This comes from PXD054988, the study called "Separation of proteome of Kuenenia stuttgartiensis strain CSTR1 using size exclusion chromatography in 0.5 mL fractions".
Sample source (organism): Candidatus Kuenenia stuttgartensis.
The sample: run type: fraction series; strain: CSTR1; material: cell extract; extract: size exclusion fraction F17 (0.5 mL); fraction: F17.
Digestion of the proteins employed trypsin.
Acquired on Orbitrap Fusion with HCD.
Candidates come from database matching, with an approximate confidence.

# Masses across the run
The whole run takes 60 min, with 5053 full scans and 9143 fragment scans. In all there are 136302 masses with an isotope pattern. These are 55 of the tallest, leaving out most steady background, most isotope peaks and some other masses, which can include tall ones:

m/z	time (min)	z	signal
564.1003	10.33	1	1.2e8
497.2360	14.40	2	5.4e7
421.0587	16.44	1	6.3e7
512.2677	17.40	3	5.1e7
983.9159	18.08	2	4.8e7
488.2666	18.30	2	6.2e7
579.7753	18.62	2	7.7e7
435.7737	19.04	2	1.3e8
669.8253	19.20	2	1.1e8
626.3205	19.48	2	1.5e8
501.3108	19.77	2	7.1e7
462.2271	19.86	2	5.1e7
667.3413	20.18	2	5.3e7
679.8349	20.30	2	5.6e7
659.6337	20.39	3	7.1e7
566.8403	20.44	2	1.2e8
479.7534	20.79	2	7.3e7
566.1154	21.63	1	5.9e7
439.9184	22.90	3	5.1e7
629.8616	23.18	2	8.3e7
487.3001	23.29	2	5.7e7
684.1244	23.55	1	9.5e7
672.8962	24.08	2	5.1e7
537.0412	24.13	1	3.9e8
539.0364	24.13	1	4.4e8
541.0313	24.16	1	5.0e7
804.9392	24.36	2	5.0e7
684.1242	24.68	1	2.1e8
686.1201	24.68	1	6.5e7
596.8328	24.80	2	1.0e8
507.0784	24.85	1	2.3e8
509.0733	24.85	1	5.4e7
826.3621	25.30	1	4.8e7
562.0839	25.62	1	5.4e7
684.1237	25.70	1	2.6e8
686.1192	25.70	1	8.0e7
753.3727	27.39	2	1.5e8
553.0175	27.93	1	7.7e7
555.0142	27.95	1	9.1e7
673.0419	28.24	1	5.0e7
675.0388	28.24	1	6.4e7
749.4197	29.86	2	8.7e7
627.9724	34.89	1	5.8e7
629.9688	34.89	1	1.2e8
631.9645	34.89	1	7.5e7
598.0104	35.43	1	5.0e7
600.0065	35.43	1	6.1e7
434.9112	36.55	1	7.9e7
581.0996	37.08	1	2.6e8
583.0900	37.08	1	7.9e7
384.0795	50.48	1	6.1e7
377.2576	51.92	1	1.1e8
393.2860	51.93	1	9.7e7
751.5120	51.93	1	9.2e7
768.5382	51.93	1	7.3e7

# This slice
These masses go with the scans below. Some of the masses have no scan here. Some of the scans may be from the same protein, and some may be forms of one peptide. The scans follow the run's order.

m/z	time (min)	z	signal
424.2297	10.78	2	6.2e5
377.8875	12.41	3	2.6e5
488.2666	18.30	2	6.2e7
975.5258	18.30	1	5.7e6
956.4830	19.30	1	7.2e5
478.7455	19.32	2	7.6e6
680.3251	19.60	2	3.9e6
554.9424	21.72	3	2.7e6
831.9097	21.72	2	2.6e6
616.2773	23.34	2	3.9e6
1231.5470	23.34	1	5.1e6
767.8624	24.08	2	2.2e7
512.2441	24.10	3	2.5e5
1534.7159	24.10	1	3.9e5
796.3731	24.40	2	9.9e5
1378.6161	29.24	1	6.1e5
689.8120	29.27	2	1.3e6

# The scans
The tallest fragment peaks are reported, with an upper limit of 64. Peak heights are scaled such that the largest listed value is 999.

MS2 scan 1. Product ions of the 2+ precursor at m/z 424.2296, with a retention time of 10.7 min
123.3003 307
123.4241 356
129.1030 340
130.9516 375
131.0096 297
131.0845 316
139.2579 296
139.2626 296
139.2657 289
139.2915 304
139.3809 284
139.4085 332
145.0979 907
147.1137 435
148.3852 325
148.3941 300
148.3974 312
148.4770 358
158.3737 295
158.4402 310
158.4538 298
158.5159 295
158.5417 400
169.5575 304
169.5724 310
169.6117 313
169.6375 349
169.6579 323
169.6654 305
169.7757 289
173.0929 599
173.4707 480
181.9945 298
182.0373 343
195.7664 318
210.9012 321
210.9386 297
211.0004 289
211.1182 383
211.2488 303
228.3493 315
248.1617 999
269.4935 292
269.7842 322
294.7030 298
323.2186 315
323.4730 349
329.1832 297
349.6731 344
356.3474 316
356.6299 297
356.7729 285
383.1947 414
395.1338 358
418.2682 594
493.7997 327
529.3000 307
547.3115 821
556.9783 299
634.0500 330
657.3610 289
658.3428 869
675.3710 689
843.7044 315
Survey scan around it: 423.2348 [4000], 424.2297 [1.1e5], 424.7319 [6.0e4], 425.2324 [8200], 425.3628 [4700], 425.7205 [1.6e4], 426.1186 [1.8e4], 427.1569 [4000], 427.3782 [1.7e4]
Matched peaks:
y1 +K	147.1137
y2 +T	248.1617
y4 +GI	418.2682
y5 +E	547.3115
y6 +Q	675.3710
b2 +AT	173.0929
y1-H2O	129.1030
y5-H2O	529.3000
y6-H2O	657.3610
y6-NH3	658.3428
y6-H2O^2	329.1832
a2	145.0979
Best match: ATQEGITK
Probability: 0.98
Not ruled out: none found
Source protein: LL-diaminopimelate aminotransferase (dapC, Q1Q3U7, Kuenenia stuttgartiensis)

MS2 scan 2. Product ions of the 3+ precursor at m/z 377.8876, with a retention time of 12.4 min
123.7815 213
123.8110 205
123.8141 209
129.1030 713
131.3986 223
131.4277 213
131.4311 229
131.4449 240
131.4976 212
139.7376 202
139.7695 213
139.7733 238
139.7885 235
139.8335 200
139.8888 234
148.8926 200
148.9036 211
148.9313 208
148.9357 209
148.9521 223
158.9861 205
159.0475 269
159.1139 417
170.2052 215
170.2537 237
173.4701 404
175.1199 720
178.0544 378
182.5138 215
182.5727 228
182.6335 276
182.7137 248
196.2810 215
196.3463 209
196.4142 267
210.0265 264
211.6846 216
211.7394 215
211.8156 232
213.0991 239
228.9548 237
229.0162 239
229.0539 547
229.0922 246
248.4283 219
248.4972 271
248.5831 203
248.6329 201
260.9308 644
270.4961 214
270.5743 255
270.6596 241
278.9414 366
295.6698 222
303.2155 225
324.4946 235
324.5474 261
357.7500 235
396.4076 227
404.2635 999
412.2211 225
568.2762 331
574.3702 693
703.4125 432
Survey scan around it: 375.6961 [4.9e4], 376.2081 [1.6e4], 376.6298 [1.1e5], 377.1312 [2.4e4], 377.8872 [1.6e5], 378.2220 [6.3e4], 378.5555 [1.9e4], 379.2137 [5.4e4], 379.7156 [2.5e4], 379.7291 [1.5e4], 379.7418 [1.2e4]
Matched peaks:
y1 +R	175.1199
y2 +K	303.2155
y3 +T	404.2635
y5 +GI	574.3702
y6 +E	703.4125
b4-NH3	412.2211
Best match: KATQEGITKR
Probability: 0.90
Not ruled out: none found
Source protein: LL-diaminopimelate aminotransferase (dapC, Q1Q3U7, Kuenenia stuttgartiensis)

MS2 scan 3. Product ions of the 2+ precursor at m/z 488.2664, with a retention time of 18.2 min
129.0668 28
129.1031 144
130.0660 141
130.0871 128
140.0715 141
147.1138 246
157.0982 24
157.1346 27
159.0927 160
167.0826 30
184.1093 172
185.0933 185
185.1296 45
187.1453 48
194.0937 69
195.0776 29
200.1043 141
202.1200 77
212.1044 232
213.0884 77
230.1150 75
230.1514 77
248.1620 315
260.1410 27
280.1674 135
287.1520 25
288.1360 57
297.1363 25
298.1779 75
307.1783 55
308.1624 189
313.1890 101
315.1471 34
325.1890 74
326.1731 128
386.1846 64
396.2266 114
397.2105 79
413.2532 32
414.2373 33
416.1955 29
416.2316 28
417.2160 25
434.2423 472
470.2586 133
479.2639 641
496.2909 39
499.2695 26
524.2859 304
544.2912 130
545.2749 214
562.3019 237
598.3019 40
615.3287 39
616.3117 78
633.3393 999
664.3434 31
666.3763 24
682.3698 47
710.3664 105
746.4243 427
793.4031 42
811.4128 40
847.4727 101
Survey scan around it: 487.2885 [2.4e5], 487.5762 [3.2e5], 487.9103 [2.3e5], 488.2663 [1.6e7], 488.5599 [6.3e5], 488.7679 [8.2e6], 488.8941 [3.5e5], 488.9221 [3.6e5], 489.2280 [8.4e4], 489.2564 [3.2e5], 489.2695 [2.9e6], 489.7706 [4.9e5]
Matched peaks:
y1 +K	147.1138
y2 +T	248.1620
y3 +W	434.2423
y4 +Q	562.3019
y5 +A	633.3393
y6 +I	746.4243
y7 +T	847.4727
b2 +QT	230.1150
b4 +IA	414.2373
y1-H2O	129.1031
y1-NH3	130.0871
y2-H2O	230.1514
y3-H2O	416.2316
y3-NH3	417.2160
y4-H2O	544.2912
y4-NH3	545.2749
y5-H2O	615.3287
y5-NH3	616.3117
b2-H2O	212.1044
b2-NH3	213.0884
b3-H2O	325.1890
b3-NH3	326.1731
b4-H2O	396.2266
b4-NH3	397.2105
b5-H2O	524.2859
b6-H2O	710.3664
b7-H2O	811.4128
a2	202.1200
precursor-H2O^2	479.2639
internal-IA-CO	157.1346
internal-IA	185.1296
internal-AQ	200.1043
internal-WT-CO	260.1410
internal-QW-CO	287.1520
internal-WT	288.1360
internal-IAQ	313.1890
internal-QW	315.1471
internal-AQW	386.1846
internal-QWT	416.1955
internal-IAQW	499.2695
immonium W	159.0927
Best match: QTIAQWTK
Probability: 0.99
Not ruled out: none found
Source protein: LL-diaminopimelate aminotransferase (dapC, Q1Q3U7, Kuenenia stuttgartiensis)

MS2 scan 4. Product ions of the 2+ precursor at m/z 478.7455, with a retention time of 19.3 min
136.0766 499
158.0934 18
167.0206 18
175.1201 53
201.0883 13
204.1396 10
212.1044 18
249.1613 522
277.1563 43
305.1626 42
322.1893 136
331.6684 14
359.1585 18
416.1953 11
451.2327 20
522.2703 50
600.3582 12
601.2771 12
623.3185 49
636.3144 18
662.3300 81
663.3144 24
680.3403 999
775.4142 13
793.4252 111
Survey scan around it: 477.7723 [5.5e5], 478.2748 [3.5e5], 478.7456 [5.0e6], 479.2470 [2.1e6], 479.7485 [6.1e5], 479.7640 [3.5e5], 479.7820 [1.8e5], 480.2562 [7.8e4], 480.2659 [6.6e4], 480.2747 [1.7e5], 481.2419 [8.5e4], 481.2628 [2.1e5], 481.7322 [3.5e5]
Matched peaks:
y1 +R	175.1201
y2 +F	322.1893
y3 +E	451.2327
y4 +A	522.2703
y5 +T	623.3185
y6 +G	680.3403
y7 +I	793.4252
b2 +YI	277.1563
y1-NH3	158.0934
y2-NH3	305.1626
y6-H2O	662.3300
y6-NH3	663.3144
y6-H2O^2	331.6684
y7-H2O	775.4142
a2	249.1613
internal-AE	201.0883
internal-GTAE	359.1585
immonium Y	136.0766
Best match: YIGTAEFR
Probability: 0.99
Not ruled out: none found
Source protein: LL-diaminopimelate aminotransferase (dapC, Q1Q3U7, Kuenenia stuttgartiensis)

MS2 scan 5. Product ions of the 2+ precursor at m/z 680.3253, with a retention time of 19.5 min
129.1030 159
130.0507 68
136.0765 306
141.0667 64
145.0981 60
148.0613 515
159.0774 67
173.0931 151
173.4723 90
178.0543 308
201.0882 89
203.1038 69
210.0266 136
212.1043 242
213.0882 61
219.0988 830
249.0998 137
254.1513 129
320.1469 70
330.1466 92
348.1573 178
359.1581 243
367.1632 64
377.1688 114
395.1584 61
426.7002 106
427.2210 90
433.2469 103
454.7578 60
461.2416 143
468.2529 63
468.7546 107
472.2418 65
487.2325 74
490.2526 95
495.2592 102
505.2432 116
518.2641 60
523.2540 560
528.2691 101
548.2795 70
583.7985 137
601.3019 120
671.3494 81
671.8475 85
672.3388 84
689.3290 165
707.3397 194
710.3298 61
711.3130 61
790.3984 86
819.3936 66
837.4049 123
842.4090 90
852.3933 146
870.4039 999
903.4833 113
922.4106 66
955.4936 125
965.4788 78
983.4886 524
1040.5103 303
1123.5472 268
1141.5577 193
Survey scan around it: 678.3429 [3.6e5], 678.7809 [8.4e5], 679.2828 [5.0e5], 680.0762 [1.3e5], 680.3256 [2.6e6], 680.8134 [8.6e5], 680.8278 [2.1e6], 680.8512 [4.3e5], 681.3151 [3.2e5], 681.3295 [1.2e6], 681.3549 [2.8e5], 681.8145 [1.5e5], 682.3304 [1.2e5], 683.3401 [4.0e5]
Matched peaks:
y1 +E	148.0613
y2 +A	219.0988
y3 +T	320.1469
y4 +G	377.1688
y5 +I	490.2526
y8 +PSY	837.4049
b5	523.2540
b7 +PS	707.3397
b8 +Y	870.4039
b9 +I	983.4886
b10 +G	1040.5103
b11 +T	1141.5577
y1-H2O	130.0507
y2-H2O	201.0882
y4-H2O	359.1581
y5-H2O	472.2418
y8-H2O	819.3936
b5-H2O	505.2432
b7-H2O	689.3290
b8-H2O	852.3933
b8-H2O^2	426.7002
b9-H2O	965.4788
b11-H2O	1123.5472
a5	495.2592
a8	842.4090
a9	955.4936
internal-GT-H2O	141.0667
internal-TA-CO	145.0981
internal-GT	159.0774
internal-TA	173.0931
internal-YPS-H2O	330.1466
internal-YPS	348.1573
internal-SSGY	395.1584
internal-PSYI	461.2416
internal-PSYIG	518.2641
immonium Y	136.0765
Best match: KSSGYPSYIGTAE
Probability: 0.99
Not ruled out: none found
Source protein: LL-diaminopimelate aminotransferase (dapC, Q1Q3U7, Kuenenia stuttgartiensis)

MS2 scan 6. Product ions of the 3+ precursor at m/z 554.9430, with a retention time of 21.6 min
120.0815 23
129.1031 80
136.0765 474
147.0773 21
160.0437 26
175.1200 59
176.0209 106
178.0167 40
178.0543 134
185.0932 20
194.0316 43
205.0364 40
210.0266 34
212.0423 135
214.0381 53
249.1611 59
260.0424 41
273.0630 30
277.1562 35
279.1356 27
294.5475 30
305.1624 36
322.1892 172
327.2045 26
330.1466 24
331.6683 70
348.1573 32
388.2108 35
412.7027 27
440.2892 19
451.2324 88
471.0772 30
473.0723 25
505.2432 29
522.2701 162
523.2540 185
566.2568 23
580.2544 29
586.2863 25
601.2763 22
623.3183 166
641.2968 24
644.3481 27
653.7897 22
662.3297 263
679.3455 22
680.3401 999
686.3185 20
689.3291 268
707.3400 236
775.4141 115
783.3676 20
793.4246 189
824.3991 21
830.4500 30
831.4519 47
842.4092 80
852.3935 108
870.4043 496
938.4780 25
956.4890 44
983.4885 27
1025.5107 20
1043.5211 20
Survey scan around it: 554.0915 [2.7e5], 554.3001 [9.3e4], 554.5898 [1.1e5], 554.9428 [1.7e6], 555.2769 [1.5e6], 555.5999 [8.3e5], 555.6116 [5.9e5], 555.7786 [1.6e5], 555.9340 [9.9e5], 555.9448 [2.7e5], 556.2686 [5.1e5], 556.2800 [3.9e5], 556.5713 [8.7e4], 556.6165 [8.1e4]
Against scan 5, the neutral mass is about 303.17 Da heavier. Recurring here: scan 5's b5, b7, b8 and b9. Moved by the same mass: that scan's y1 to 451.2324 (y3 here), y2 to 522.2701 (y4 here), y3 to 623.3183 (y5 here), y4 to 680.3401 (y6 here), y5 to 793.4246 (y7 here).
Matched peaks:
y1 +R	175.1200
y2 +F	322.1892
y3 +E	451.2324
y4 +A	522.2701
y5 +T	623.3183
y6 +G	680.3401
y7 +I	793.4246
y8 +Y	956.4890
y9 +S	1043.5211
b5	523.2540
b7 +PS	707.3400
b8 +Y	870.4043
b9 +I	983.4885
y2-NH3	305.1624
y6-H2O	662.3297
y6-H2O^2	331.6683
y7-H2O	775.4141
y7-H2O^2	388.2108
y8-H2O	938.4780
y9-H2O	1025.5107
b5-H2O	505.2432
b7-H2O	689.3291
b8-H2O	852.3935
a7	679.3455
a8	842.4092
internal-PS	185.0932
internal-YI-CO	249.1611
internal-YI	277.1562
internal-YPS-H2O	330.1466
internal-YPS	348.1573
immonium F	120.0815
immonium Y	136.0765
Best match: KSSGYPSYIGTAEFR
Probability: 0.99
Not ruled out: none found
Source protein: LL-diaminopimelate aminotransferase (dapC, Q1Q3U7, Kuenenia stuttgartiensis)

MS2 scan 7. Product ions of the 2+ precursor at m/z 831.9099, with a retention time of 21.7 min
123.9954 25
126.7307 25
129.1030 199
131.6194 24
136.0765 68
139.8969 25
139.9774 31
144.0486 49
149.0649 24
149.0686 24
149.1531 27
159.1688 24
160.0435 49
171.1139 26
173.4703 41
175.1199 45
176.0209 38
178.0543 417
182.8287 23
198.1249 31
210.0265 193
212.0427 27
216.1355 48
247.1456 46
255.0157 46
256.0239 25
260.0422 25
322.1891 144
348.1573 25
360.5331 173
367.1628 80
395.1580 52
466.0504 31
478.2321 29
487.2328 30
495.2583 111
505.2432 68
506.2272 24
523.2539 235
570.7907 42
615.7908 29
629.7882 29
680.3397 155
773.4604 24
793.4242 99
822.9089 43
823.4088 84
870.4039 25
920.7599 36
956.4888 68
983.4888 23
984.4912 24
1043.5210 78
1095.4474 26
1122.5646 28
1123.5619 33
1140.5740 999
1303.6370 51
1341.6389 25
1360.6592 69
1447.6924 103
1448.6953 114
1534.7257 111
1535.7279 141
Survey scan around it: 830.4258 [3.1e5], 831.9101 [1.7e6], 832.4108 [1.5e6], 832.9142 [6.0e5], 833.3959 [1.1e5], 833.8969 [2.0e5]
The same neutral mass as scan 6, in a different charge state and at about the same time. Recurring here: that scan's b8, b9, y1, y2, y6, y7, y8 and y9.
Matched peaks:
y1 +R	175.1199
y2 +F	322.1891
y6	680.3397
y7 +I	793.4242
y8 +Y	956.4888
y9 +S	1043.5210
y10 +P	1140.5740
y10^2	570.7907
y11 +Y	1303.6370
y12 +G	1360.6592
y13 +S	1447.6924
y14 +S	1534.7257
b2 +KS	216.1355
b5 +SGY	523.2539
b8 +PSY	870.4039
b9 +I	983.4888
b13	1341.6389
y10-H2O	1122.5646
b2-H2O	198.1249
b5-H2O	505.2432
b5-NH3	506.2272
a5	495.2583
precursor-H2O^2	822.9089
precursor-NH3^2	823.4088
internal-IG	171.1139
internal-YPS	348.1573
internal-SSGY	395.1580
immonium Y	136.0765
b9 M+1	984.4912
y10-H2O M+1	1123.5619
y13 M+1	1448.6953
y14 M+1	1535.7279
Best match: KSSGYPSYIGTAEFR
Probability: 0.99
Not ruled out: none found
Source protein: LL-diaminopimelate aminotransferase (dapC, Q1Q3U7, Kuenenia stuttgartiensis)

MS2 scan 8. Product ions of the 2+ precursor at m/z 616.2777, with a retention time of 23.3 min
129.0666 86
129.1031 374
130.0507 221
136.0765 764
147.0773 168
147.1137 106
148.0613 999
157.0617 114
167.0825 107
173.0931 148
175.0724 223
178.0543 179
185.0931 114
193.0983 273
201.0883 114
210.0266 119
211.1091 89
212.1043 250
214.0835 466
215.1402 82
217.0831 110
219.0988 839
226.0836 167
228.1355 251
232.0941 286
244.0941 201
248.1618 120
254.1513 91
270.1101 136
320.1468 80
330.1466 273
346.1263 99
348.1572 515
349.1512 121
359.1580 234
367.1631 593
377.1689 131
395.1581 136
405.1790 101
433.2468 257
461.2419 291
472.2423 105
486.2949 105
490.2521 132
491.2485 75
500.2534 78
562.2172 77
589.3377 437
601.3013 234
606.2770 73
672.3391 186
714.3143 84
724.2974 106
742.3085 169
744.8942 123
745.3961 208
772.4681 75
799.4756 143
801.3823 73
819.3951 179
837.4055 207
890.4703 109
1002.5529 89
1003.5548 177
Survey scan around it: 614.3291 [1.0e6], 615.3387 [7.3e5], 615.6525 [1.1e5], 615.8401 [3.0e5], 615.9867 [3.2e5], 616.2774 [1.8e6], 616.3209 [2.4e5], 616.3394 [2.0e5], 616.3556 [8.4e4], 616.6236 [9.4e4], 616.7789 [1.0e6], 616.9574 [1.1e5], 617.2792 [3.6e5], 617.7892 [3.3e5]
Relative to scan 5, this peptide measures about 128.10 Da lighter. Shared peaks include that scan's y1, y2, y3, y4, y5 and y8. Shifted by that mass: that scan's b5 to 395.1581 (b4 here), b8 to 742.3085 (b7 here).
Matched peaks:
y1 +E	148.0613
y2 +A	219.0988
y3 +T	320.1468
y4 +G	377.1689
y5 +I	490.2521
y8 +PSY	837.4055
b2 +SS	175.0724
b3 +G	232.0941
b4 +Y	395.1581
b7 +PSY	742.3085
y1-H2O	130.0507
y2-H2O	201.0883
y4-H2O	359.1580
y5-H2O	472.2423
y8-H2O	819.3951
b2-H2O	157.0617
b3-H2O	214.0835
b7-H2O	724.2974
a2	147.0773
a4	367.1631
a7	714.3143
internal-PS-H2O	167.0825
internal-TA	173.0931
internal-PS	185.0931
internal-YPS-H2O	330.1466
internal-YPS	348.1572
internal-SGYP	405.1790
internal-PSYI	461.2419
immonium Y	136.0765
Best match: SSGYPSYIGTAE
Probability: 0.99
Not ruled out: none found
Source protein: LL-diaminopimelate aminotransferase (dapC, Q1Q3U7, Kuenenia stuttgartiensis)

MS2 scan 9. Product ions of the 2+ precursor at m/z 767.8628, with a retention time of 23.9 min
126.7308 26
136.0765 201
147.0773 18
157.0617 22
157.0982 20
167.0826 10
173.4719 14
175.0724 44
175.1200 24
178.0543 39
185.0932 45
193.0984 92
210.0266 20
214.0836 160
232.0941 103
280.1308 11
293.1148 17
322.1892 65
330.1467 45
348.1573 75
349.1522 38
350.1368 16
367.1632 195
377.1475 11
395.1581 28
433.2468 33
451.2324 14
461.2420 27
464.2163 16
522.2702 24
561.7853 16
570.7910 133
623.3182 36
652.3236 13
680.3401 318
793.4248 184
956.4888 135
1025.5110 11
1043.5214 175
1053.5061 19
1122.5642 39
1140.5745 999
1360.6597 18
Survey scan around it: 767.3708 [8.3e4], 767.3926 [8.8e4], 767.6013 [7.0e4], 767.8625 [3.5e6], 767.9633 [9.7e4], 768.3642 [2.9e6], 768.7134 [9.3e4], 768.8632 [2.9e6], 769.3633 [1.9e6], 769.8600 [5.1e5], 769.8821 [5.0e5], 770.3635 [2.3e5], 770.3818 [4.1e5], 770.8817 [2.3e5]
Against scan 7, the neutral mass is about 128.09 Da lighter. Shared peaks include scan 7's y2, y6, y7, y8, y9, y10, y10^2 and y12. Moved by the same mass: scan 7's b5 to 395.1581 (b4 here).
Matched peaks:
y1 +R	175.1200
y2 +F	322.1892
y3 +E	451.2324
y4 +A	522.2702
y5 +T	623.3182
y6 +G	680.3401
y7 +I	793.4248
y8 +Y	956.4888
y9 +S	1043.5214
y10 +P	1140.5745
y10^2	570.7910
y11^2 +Y	652.3236
y12 +G	1360.6597
b2 +SS	175.0724
b3 +G	232.0941
b4 +Y	395.1581
y9-H2O	1025.5110
y10-H2O	1122.5642
y10-H2O^2	561.7853
b2-H2O	157.0617
b3-H2O	214.0836
b4-H2O	377.1475
a2	147.0773
a4	367.1632
internal-PS-CO	157.0982
internal-PS-H2O	167.0826
internal-PS	185.0932
internal-YPS-H2O	330.1467
internal-YPS	348.1573
internal-PSYI	461.2420
immonium Y	136.0765
Best match: SSGYPSYIGTAEFR
Probability: 0.99
Not ruled out: none found
Source protein: LL-diaminopimelate aminotransferase (dapC, Q1Q3U7, Kuenenia stuttgartiensis)

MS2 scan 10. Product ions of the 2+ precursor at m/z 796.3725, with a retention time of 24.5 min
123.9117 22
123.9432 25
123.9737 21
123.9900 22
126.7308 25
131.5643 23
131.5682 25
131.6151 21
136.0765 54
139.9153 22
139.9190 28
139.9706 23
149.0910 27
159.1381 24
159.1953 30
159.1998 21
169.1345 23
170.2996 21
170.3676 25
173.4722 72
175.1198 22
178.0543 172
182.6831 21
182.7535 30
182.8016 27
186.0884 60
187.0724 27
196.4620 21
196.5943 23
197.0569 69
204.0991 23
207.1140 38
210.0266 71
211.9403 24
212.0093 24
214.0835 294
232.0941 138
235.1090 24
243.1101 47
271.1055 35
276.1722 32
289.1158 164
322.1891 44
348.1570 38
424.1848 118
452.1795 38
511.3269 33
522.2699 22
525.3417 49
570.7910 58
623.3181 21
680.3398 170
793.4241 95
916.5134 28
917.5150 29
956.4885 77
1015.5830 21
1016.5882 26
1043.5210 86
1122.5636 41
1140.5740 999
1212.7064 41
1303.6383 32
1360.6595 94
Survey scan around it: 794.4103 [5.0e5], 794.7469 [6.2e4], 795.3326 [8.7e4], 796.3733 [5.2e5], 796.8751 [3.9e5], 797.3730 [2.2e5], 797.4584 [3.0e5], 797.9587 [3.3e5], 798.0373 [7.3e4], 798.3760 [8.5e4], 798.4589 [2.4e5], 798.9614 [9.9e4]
Against scan 9, the neutral mass is about 57.02 Da heavier. The peaks in common include scan 9's y5, y6, y7, y8, y9, y10, y10^2 and y12. Shifted by that mass: scan 9's b2 to 232.0941, b3 to 289.1158, b4 to 452.1795.
Matched peaks:
y1 +R	175.1198
y2 +F	322.1891
y4 +AE	522.2699
y5 +T	623.3181
y6 +G	680.3398
y7 +I	793.4241
y8 +Y	956.4885
y9 +S	1043.5210
y10 +P	1140.5740
y10^2	570.7910
y11 +Y	1303.6383
y12 +G	1360.6595
b2 +(cam)-SS	232.0941
b3 +G	289.1158
b4 +Y	452.1795
y10-H2O	1122.5636
b2-H2O	214.0835
b3-H2O	271.1055
a2	204.0991
a4	424.1848
internal-YPS	348.1570
immonium Y	136.0765
Best match: (cam)-SSGYPSYIGTAEFR
Probability: 0.70
Not ruled out: other (0.30)
Source protein: LL-diaminopimelate aminotransferase (dapC, Q1Q3U7, Kuenenia stuttgartiensis), if the peptide is right

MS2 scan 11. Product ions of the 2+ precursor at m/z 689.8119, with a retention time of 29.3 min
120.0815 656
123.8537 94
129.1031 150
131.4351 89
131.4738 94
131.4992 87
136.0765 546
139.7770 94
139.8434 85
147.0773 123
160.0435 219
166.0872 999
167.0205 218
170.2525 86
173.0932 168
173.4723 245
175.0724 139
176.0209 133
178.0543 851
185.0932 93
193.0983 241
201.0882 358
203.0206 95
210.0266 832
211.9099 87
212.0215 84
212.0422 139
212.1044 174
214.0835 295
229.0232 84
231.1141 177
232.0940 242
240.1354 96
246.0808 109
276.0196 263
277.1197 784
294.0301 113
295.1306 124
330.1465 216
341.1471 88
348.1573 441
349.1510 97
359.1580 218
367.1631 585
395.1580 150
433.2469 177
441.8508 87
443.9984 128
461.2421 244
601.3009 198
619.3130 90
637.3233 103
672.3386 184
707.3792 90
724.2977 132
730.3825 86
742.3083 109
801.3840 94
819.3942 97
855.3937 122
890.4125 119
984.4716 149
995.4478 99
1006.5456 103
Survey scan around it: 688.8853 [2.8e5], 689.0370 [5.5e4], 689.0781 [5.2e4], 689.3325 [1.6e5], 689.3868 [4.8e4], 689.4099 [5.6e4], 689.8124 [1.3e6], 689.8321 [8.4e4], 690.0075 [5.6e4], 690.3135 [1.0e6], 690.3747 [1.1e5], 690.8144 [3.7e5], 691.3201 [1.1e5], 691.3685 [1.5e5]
Compared with scan 8, this peptide measures about 147.07 Da heavier. Shared peaks include that scan's b2, b3, b4 and b7. Shifted by that mass: scan 8's y1 to 295.1306 (y2 here), y5 to 637.3233 (y6 here), y8 to 984.4716 (y9 here).
Matched peaks:
y1 +F	166.0872
y2 +E	295.1306
y6	637.3233
y9 +PSY	984.4716
b2 +SS	175.0724
b3 +G	232.0940
b4 +Y	395.1580
b7 +PSY	742.3083
b8 +I	855.3937
y2-H2O	277.1197
y3-H2O	348.1573
y6-H2O	619.3130
b3-H2O	214.0835
b7-H2O	724.2977
b10-H2O	995.4478
a2	147.0773
a4	367.1631
internal-GTAE	359.1580
internal-PSYI	461.2421
immonium F	120.0815
immonium Y	136.0765
Best match: SSGYPSYIGTAEF
Probability: 0.99
Not ruled out: none found
Source protein: LL-diaminopimelate aminotransferase (dapC, Q1Q3U7, Kuenenia stuttgartiensis)

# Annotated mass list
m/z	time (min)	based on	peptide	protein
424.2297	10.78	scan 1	ATQEGITK	dapC
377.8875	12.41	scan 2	KATQEGITKR	dapC
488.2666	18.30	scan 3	QTIAQWTK	dapC
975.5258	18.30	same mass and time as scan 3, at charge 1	QTIAQWTK	dapC
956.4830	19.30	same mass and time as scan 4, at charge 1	YIGTAEFR	dapC
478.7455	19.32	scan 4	YIGTAEFR	dapC
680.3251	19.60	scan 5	KSSGYPSYIGTAE	dapC
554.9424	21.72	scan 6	KSSGYPSYIGTAEFR	dapC
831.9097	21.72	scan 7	KSSGYPSYIGTAEFR	dapC
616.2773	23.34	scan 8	SSGYPSYIGTAE	dapC
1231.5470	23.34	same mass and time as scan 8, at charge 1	SSGYPSYIGTAE	dapC
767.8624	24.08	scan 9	SSGYPSYIGTAEFR	dapC
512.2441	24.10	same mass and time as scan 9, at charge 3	SSGYPSYIGTAEFR	dapC
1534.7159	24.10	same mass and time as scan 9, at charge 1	SSGYPSYIGTAEFR	dapC
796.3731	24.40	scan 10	(cam)-SSGYPSYIGTAEFR (uncertain)	dapC, if the peptide is right
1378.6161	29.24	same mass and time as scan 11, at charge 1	SSGYPSYIGTAEF	dapC
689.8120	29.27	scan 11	SSGYPSYIGTAEF	dapC

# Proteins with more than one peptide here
- Scans 1, 2, 3, 4, 5, 6, 7, 8, 9 and 11: 9 peptides of LL-diaminopimelate aminotransferase (dapC, Q1Q3U7, Kuenenia stuttgartiensis). These scans cover residues 52-84 of its 395 residues. Scan 10 may belong here too.